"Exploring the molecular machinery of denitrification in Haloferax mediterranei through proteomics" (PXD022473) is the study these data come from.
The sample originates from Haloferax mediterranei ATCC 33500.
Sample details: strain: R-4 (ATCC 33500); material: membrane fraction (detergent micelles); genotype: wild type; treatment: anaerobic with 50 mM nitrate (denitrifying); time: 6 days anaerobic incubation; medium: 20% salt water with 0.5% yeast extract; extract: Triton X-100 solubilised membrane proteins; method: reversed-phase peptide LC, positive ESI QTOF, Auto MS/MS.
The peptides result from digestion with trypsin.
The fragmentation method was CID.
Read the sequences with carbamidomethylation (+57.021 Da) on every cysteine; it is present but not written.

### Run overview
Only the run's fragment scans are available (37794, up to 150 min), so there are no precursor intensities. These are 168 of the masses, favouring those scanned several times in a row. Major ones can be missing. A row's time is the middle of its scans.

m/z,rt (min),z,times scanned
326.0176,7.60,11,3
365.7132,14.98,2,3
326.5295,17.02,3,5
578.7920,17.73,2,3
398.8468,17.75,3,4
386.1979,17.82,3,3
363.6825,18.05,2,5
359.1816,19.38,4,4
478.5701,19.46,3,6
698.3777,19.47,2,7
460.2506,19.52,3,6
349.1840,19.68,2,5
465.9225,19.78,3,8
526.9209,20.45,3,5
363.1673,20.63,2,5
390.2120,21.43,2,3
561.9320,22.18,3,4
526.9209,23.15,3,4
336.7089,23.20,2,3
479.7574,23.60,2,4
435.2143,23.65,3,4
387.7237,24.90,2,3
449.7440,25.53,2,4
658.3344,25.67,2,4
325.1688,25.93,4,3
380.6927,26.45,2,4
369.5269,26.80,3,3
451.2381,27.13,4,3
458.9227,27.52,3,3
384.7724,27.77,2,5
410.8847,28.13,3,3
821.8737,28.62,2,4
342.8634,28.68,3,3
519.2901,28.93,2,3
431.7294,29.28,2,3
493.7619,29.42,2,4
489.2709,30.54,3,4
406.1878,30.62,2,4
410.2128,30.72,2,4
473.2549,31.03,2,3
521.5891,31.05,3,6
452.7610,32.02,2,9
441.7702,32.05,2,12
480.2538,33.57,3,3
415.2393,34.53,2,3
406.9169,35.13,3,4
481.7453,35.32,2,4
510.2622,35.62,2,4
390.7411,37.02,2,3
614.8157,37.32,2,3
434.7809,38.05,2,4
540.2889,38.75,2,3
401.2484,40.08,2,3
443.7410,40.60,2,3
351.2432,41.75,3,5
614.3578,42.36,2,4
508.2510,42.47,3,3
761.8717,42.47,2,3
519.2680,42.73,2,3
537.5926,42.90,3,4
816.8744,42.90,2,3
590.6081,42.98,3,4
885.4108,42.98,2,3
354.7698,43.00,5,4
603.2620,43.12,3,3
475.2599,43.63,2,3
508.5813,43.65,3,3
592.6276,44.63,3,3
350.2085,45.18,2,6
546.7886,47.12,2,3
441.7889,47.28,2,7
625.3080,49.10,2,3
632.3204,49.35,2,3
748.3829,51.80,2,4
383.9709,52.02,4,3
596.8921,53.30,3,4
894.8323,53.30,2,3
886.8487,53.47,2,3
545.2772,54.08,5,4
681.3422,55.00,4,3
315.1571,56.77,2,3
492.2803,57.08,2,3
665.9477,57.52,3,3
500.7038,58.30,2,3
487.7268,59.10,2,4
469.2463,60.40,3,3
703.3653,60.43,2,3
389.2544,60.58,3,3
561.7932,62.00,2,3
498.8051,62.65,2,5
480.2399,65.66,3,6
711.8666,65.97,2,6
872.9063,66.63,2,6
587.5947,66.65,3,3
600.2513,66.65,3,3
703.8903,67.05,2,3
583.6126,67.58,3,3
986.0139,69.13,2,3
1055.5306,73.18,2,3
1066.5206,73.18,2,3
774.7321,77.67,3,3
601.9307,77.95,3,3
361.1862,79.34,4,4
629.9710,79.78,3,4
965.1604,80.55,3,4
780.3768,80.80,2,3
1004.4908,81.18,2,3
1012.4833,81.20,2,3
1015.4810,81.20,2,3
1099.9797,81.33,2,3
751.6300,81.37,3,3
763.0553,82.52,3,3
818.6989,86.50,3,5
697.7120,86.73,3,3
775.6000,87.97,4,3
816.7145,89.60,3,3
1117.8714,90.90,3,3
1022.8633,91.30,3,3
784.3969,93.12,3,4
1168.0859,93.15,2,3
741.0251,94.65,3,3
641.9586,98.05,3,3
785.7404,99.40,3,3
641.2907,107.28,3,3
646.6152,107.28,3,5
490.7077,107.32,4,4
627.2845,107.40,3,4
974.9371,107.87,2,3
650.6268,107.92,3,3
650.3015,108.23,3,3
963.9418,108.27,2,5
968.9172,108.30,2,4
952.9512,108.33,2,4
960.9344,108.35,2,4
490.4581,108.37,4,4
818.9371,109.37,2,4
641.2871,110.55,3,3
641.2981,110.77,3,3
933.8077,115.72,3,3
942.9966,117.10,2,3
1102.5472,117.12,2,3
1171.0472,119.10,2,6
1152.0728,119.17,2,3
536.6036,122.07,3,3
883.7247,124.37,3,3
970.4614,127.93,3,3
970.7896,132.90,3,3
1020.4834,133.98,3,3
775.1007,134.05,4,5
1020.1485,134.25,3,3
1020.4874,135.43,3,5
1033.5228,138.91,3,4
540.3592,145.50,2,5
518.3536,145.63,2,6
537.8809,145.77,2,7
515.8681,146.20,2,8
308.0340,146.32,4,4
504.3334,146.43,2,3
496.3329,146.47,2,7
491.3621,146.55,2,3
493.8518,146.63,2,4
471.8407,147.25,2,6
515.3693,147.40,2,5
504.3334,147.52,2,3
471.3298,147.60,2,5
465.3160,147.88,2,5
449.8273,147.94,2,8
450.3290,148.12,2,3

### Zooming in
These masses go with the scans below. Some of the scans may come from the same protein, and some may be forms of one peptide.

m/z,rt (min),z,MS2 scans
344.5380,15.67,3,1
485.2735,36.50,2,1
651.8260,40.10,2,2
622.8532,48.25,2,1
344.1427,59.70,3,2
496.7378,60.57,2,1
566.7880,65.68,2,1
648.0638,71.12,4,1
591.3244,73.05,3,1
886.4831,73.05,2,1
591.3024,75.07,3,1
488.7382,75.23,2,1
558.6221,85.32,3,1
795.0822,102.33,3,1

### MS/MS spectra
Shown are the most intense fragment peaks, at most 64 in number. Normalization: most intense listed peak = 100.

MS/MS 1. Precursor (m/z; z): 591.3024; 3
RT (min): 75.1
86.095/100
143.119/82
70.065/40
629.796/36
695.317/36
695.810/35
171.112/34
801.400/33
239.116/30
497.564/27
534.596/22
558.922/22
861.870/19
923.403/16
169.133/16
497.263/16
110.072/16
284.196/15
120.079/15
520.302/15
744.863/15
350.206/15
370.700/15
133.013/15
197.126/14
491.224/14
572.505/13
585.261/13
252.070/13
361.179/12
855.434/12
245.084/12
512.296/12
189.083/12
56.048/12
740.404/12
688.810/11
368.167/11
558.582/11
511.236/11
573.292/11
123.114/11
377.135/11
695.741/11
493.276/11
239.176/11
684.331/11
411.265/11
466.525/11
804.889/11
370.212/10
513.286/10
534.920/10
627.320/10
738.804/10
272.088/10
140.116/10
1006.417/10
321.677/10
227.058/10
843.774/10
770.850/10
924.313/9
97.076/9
Assignments:
86.095,imm L/I
110.072,imm H
143.119,a2
171.112,b2
284.196,b3
370.700,y6^2+
512.296,y4
534.596,y13^3+
573.292,b10^2+
627.320,y5
629.796,y10^2+
695.317,y11^2+
740.404,y6
744.863,y12^2+
801.400,y13^2+
855.434,y7
Suggested sequence: GIIVMHEHDLDHLSR - 0.99
Source protein: A-type ATP synthase subunit F (atpF, I3R1D0)

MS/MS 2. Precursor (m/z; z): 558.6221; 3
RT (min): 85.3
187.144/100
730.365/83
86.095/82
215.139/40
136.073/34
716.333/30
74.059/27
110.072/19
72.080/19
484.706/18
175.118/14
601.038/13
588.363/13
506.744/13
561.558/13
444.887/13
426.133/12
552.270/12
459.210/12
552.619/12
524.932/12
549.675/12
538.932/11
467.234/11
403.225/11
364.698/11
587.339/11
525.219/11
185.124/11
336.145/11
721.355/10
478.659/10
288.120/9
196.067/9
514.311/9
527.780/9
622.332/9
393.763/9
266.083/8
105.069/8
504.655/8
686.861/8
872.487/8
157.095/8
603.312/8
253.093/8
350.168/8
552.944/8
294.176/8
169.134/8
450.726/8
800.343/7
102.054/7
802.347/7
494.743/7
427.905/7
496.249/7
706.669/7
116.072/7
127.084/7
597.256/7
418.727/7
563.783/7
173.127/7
Assignments:
72.080,imm V
74.059,a1
86.095,imm L/I
102.054,imm E
110.072,imm H
136.073,imm Y
175.118,y1
187.144,a2
215.139,b2
253.093,internal-HD
288.120,internal-SEA
294.176,y5^2+
403.225,y3
459.210,b8^2+
552.619,precursor-H2O^3+
552.944,precursor-NH3^3+
622.332,y11^2+
721.355,y13-H2O^2+
730.365,y13^2+
872.487,y8
Suggested sequence: TLSEAYHDVAAILDR - 0.99
Source protein: Uncharacterized protein (HFX_6397, I3RBA7)

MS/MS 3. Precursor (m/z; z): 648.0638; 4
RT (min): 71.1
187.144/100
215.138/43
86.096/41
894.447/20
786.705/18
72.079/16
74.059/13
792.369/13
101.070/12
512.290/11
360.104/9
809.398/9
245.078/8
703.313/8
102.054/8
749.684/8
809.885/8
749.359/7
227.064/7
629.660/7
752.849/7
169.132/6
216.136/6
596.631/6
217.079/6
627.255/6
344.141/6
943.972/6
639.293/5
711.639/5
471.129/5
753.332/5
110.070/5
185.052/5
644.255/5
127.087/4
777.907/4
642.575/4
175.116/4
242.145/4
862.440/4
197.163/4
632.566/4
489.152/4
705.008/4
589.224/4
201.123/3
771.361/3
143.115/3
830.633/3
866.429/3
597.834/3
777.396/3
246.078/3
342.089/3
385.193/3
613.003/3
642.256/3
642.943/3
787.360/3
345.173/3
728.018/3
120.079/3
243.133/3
Assignments:
72.079,imm V
74.059,a1
86.096,imm L/I
102.054,imm E
110.070,imm H
175.116,y1
187.144,a2
201.123,internal-LS
215.138,b2
227.064,internal-ED-H2O
243.133,internal-LE
245.078,internal-ED
342.089,internal-DED-H2O
344.141,internal-EDV
360.104,internal-DED
512.290,y4
596.631,y15^3+
629.660,y16^3+
703.313,y11^2+
749.359,y19^3+
752.849,y12^2+
777.396,y13-CH4SO^2+
792.369,y20^3+
809.398,y13^2+
862.440,y15-CH4SO^2+
894.447,y15^2+
943.972,y16^2+
Suggested sequence: TLEDEDVGIIVM[+15.9949]HEHDLDHLSR - 0.90
Source protein: A-type ATP synthase subunit F (atpF, I3R1D0)

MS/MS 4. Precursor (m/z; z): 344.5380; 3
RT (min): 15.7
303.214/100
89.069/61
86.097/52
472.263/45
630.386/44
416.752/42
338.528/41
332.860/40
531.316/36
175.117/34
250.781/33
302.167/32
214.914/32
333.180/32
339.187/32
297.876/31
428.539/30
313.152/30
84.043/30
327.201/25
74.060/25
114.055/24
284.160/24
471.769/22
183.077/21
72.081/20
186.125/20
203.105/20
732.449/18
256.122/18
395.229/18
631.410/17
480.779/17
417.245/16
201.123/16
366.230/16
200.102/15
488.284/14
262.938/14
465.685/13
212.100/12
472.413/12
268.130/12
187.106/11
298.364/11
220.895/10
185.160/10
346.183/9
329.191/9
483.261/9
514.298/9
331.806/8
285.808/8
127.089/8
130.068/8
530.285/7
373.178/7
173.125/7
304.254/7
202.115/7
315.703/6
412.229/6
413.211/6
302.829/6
Assignments:
72.081,imm V
74.060,imm T
86.097,imm L/I
175.117,y1
183.077,b2-NH3
200.102,b2
303.214,y2
315.703,y5^2+
338.528,precursor-H2O^3+
366.230,y6^2+
416.752,y7^2+
471.769,y8-H2O^2+
472.263,y8-NH3^2+
480.779,y8^2+
483.261,b5-H2O
514.298,y4-NH3
531.316,y4
630.386,y5
Suggested sequence: AQTTVLDKR - 0.90
Source protein: Molybdenum cofactor biosynthesis protein (paaG, I3R4R2)

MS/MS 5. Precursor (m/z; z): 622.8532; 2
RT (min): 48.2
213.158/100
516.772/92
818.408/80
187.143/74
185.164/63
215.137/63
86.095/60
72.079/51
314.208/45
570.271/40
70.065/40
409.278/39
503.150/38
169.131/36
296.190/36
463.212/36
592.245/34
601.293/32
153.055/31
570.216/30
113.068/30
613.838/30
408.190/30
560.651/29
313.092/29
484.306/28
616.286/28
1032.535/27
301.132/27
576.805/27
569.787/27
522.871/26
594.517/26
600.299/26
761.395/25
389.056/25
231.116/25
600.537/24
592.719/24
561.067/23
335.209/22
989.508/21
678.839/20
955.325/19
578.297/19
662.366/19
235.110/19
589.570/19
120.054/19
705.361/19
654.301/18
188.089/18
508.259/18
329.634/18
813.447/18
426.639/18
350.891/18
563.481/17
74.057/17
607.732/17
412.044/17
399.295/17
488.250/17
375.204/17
Assignments:
72.079,imm V
86.095,imm L/I
185.164,a2
213.158,b2
296.190,b3-H2O
314.208,b3
409.278,b4-H2O
484.306,b5
508.259,y12-NH3^2+
516.772,y12^2+
600.299,y7-NH3
613.838,precursor-H2O^2+
761.395,y9
813.447,b10
818.408,y10
1032.535,y12
Suggested sequence: LVTLGGSGGASGLR - 0.60
Source protein: A-type ATP synthase subunit F (atpF, I3R1D0), if the peptide is right

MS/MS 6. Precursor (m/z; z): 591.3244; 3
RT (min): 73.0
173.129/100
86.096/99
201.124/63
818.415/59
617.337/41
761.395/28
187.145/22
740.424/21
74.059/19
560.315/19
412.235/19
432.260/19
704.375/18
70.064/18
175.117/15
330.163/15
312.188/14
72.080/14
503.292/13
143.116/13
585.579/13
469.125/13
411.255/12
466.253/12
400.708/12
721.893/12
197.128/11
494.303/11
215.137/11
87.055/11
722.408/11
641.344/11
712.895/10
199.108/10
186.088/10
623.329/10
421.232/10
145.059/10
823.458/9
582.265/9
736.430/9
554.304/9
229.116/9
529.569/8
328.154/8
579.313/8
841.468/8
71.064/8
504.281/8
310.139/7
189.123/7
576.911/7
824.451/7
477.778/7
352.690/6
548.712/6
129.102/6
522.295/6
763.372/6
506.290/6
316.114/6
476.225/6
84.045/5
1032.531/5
Assignments:
70.064,imm P
72.080,imm V
74.059,imm T
84.045,imm E-H2O
86.096,imm L/I
173.129,a2
175.117,y1
186.088,internal-GGA
199.108,internal-PT
201.124,b2
330.163,b3
352.690,y8^2+
400.708,y10-H2O^2+
432.260,y4
466.253,y11^2+
503.292,y5
560.315,y6
617.337,y7
623.329,b6-H2O
641.344,b6
704.375,y8
712.895,y16-H2O^2+
721.893,y16^2+
722.408,b7-H2O
740.424,b7
761.395,y9
818.415,y10
823.458,b8-H2O
841.468,b8
1032.531,y12
Suggested sequence: SIEPTLVTLGGSGGASGLR - 0.99
Source protein: A-type ATP synthase subunit F (atpF, I3R1D0)

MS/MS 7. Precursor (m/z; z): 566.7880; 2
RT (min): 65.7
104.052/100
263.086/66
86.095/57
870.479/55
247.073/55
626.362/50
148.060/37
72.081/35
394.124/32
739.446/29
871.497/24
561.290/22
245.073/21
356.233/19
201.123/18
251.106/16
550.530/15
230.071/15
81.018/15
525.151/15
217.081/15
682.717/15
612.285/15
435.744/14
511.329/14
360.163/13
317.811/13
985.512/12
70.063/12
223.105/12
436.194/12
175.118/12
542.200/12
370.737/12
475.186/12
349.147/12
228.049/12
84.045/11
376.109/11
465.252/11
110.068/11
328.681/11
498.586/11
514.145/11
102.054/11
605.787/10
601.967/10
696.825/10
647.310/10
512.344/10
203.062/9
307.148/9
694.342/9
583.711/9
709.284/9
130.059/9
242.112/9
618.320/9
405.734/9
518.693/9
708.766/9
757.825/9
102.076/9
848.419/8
Assignments:
84.045,imm E-H2O
86.095,imm L/I
102.054,imm E
104.052,imm M
148.060,y1
245.073,y2-H2O
247.073,internal-MD
263.086,y2
376.109,y3-H2O
394.124,y3
435.744,b8^2+
475.186,internal-DLMD
511.329,b5
626.362,b6
739.446,b7
870.479,b8
985.512,b9
Suggested sequence: RAIGIDLMDE - 0.99
Source protein: A-type ATP synthase subunit F (atpF, I3R1D0)

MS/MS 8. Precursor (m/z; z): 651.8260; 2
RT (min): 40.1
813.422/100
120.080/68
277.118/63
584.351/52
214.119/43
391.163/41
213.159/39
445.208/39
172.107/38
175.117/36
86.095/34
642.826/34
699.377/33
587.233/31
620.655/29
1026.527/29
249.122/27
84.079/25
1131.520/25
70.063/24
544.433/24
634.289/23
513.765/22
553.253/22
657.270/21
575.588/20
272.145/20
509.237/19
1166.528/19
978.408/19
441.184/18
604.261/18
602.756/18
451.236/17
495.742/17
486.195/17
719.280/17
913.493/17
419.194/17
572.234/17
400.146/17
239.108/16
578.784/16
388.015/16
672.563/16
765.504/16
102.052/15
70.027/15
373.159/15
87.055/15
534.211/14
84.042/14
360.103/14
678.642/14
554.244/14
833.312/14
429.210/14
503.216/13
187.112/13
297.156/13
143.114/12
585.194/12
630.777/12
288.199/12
Assignments:
70.063,imm P
86.095,imm L/I
87.055,imm N
120.080,imm F
175.117,y1
249.122,a2
277.118,b2
288.199,y2
297.156,internal-PQA
391.163,b3
513.765,y9^2+
584.351,y5
604.261,b5
642.826,precursor-H2O^2+
699.377,y6
813.422,y7
1026.527,y9
Suggested sequence: FENVNDPQALR - 0.99
Source protein: PH domain-containing protein (HFX_1272, I3R425)

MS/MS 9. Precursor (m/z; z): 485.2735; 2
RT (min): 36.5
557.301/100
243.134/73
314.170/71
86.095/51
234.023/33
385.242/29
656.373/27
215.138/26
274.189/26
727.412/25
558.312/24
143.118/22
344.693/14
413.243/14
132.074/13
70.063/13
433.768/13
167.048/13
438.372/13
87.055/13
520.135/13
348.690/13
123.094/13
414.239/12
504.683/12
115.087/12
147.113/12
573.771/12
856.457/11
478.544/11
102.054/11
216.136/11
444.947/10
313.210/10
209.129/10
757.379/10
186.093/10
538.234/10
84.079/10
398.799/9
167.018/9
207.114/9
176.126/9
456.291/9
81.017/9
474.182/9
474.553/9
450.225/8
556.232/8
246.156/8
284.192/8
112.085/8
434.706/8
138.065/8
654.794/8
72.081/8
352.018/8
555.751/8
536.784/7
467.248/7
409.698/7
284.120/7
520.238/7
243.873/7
Assignments:
70.063,imm P
72.081,imm V
86.095,imm L/I
102.054,imm E
215.138,a2
243.134,b2
274.189,y2
314.170,b3
385.242,a4
413.243,b4
557.301,y5
656.373,y6
727.412,y7
856.457,y8
Suggested sequence: LEAVPADVR - 0.99
Source protein: Uncharacterized protein (HFX_6397, I3RBA7)

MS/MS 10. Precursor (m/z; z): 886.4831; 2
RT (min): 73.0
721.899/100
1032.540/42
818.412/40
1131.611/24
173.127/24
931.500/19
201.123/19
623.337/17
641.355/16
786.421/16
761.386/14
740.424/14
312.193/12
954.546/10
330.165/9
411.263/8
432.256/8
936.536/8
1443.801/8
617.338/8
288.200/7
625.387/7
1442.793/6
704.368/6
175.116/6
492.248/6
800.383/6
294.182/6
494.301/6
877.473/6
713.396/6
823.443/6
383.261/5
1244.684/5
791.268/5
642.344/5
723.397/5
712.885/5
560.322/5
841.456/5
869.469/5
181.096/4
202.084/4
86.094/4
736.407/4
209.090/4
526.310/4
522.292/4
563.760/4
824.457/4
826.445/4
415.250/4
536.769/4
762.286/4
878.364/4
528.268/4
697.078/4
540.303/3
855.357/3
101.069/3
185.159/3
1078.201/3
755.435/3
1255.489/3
Same neutral mass as scan 6, at another charge and at about the same time. Shared peaks include scan 6's y4, y6, y7, y8, y9, y10, y12 and y16^2+.
Assignments:
86.094,imm L/I
173.127,a2
175.116,y1
201.123,b2
288.200,y2
294.182,internal-PTL-H2O
312.193,internal-PTL
330.165,b3
432.256,y4
528.268,b5
560.322,y6
617.338,y7
623.337,b6-H2O
625.387,internal-PTLVTL
641.355,b6
704.368,y8
712.885,y16-H2O^2+
713.396,y16-NH3^2+
721.899,y16^2+
740.424,b7
761.386,y9
786.421,y17^2+
818.412,y10
823.443,b8-H2O
841.456,b8
877.473,precursor-H2O^2+
931.500,y11
936.536,b9-H2O
954.546,b9
1032.540,y12
1131.611,y13
1244.684,y14
1442.793,y16
1443.801,y16 13C
Suggested sequence: SIEPTLVTLGGSGGASGLR - 0.99
Source protein: A-type ATP synthase subunit F (atpF, I3R1D0)

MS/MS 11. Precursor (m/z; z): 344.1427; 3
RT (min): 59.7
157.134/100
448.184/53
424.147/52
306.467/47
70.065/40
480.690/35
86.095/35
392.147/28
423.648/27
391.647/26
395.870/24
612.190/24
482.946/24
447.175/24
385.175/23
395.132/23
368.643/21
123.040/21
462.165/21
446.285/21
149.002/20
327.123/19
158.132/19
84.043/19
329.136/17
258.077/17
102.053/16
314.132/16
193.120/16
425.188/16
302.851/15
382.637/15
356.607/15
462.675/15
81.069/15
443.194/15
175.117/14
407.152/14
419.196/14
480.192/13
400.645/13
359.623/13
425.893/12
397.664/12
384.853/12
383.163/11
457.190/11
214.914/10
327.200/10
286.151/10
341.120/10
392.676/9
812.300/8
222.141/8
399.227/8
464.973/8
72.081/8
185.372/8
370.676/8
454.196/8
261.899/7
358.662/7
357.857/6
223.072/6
Assignments:
86.095,imm L/I
157.134,a2
Suggested sequence: AIGIDLM[+15.9949]DE + a calcium ion in place of two protons (+37.947 Da) (site open) - 0.30
Source protein: A-type ATP synthase subunit F (atpF, I3R1D0), if the peptide is right

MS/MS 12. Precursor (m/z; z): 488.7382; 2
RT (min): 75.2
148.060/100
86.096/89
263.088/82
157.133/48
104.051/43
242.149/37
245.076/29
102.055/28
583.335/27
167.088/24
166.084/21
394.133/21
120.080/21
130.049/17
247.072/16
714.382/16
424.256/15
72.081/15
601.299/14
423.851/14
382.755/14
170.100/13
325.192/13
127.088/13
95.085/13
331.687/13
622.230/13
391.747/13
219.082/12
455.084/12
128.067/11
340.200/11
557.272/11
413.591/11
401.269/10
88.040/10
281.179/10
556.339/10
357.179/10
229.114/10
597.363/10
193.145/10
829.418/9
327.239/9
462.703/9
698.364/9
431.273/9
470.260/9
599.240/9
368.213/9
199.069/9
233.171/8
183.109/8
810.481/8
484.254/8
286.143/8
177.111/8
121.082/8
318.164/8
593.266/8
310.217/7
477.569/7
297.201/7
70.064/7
Relative to scan 7, the neutral mass is about 156.10 Da lighter. Shared peaks include that scan's y1, y2 and y3. Moved by the same mass: that scan's b6 to 470.260 (b5 here), b7 to 583.335 (b6 here), b8 to 714.382 (b7 here), b9 to 829.418 (b8 here).
Assignments:
86.096,imm L/I
88.040,imm D
102.055,imm E
104.051,imm M
130.049,y1-H2O
148.060,y1
157.133,a2
242.149,b3
245.076,y2-H2O
247.072,internal-MD
263.088,y2
394.133,y3
470.260,b5
583.335,b6
622.230,y5
714.382,b7
829.418,b8
Suggested sequence: AIGIDLMDE - 0.99
Source protein: A-type ATP synthase subunit F (atpF, I3R1D0)

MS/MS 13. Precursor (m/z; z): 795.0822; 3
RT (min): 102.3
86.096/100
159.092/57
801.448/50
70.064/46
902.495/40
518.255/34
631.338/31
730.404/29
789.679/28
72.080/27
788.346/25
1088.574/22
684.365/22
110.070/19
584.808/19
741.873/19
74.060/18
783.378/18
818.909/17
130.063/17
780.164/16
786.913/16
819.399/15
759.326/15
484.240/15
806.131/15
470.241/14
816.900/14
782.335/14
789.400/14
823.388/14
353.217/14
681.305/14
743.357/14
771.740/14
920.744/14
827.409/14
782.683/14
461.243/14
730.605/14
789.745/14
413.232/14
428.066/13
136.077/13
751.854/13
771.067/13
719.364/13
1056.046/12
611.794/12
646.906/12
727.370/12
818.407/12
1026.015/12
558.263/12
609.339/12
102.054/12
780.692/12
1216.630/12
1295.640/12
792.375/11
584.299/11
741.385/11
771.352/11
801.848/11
Assignments:
70.064,imm P
72.080,imm V
74.060,imm T
86.096,imm L/I
102.054,imm E
159.092,imm W
461.243,b9-H2O^2+
470.241,b9^2+
484.240,internal-PGTVE
518.255,y4
584.299,b11^2+
631.338,y5
684.365,b6
730.404,y6
741.385,b13^2+
783.378,b14-NH3^2+
789.400,precursor-NH3^3+
801.448,y7
818.407,b15-H2O^2+
818.909,b15-NH3^2+
827.409,b15^2+
902.495,y8
1088.574,y9
1216.630,y10
1295.640,b12
Suggested sequence: LGRDELPGTVEQWTAVLDEVR - 0.90
Source protein: PH domain-containing protein (HFX_1272, I3R425)

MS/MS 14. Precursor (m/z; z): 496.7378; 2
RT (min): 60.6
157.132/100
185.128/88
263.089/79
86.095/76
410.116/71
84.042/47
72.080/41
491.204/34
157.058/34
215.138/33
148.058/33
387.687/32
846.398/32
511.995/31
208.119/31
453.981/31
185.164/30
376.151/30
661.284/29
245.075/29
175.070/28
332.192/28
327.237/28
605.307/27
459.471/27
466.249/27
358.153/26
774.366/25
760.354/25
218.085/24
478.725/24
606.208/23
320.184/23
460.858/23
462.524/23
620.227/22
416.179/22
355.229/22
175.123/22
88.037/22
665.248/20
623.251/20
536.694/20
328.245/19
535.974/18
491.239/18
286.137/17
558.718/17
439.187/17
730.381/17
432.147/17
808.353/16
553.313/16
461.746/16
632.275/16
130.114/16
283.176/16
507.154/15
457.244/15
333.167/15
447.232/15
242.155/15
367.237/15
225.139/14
Compared with scan 12, the neutral mass is about 16.00 Da heavier. The peaks in common include scan 12's b3, y1 and y2. Shifted by that mass: scan 12's b7 to 730.381.
Assignments:
86.095,imm L/I
148.058,y1
157.132,a2
185.128,b2
242.155,b3
245.075,y2-H2O
263.089,y2
286.137,internal-GID
327.237,a4
355.229,b4
376.151,internal-DLM[+15.9949]
410.116,y3
620.227,y5-H2O
730.381,b7
808.353,y7
Suggested sequence: AIGIDLM[+15.9949]DE - 0.99
Source protein: A-type ATP synthase subunit F (atpF, I3R1D0)

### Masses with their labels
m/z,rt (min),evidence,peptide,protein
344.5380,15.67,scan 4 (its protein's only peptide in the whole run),AQTTVLDKR,paaG (rests on one peptide)
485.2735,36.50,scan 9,LEAVPADVR,Uncharacterized protein (I3RBA7)
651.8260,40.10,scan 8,FENVNDPQALR,PH domain-containing protein (I3R425)
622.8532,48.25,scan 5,LVTLGGSGGASGLR (uncertain),"atpF, if the peptide is right"
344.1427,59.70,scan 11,"AIGIDLM[+15.9949]DE, carrying a calcium ion in place of two protons (+37.947 Da) at an undetermined site (only a guess)","atpF, if the peptide is right"
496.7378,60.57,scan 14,AIGIDLM[+15.9949]DE,atpF
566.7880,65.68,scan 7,RAIGIDLMDE,atpF
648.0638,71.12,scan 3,TLEDEDVGIIVM[+15.9949]HEHDLDHLSR,atpF
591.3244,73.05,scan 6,SIEPTLVTLGGSGGASGLR,atpF
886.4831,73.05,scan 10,SIEPTLVTLGGSGGASGLR,atpF
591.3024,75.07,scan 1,GIIVMHEHDLDHLSR,atpF
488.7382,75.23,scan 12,AIGIDLMDE,atpF
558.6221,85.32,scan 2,TLSEAYHDVAAILDR,Uncharacterized protein (I3RBA7)
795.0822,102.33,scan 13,LGRDELPGTVEQWTAVLDEVR,PH domain-containing protein (I3R425)

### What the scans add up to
- Scans 1, 3, 6, 7, 10, 12 and 14: 5 peptides of A-type ATP synthase subunit F (atpF, I3R1D0). These scans cover residues 44-65, 74-92 and 97-106 of its 106 residues. Scans 5 and 11 may belong here too.
- Scans 2 and 9: 2 peptides of Uncharacterized protein (HFX_6397, I3RBA7). These scans cover residues 39-53 and 78-86 of its 382 residues.
- Scans 8 and 13: 2 peptides of PH domain-containing protein (HFX_1272, I3R425). These scans cover residues 162-172 and 179-199 of its 206 residues.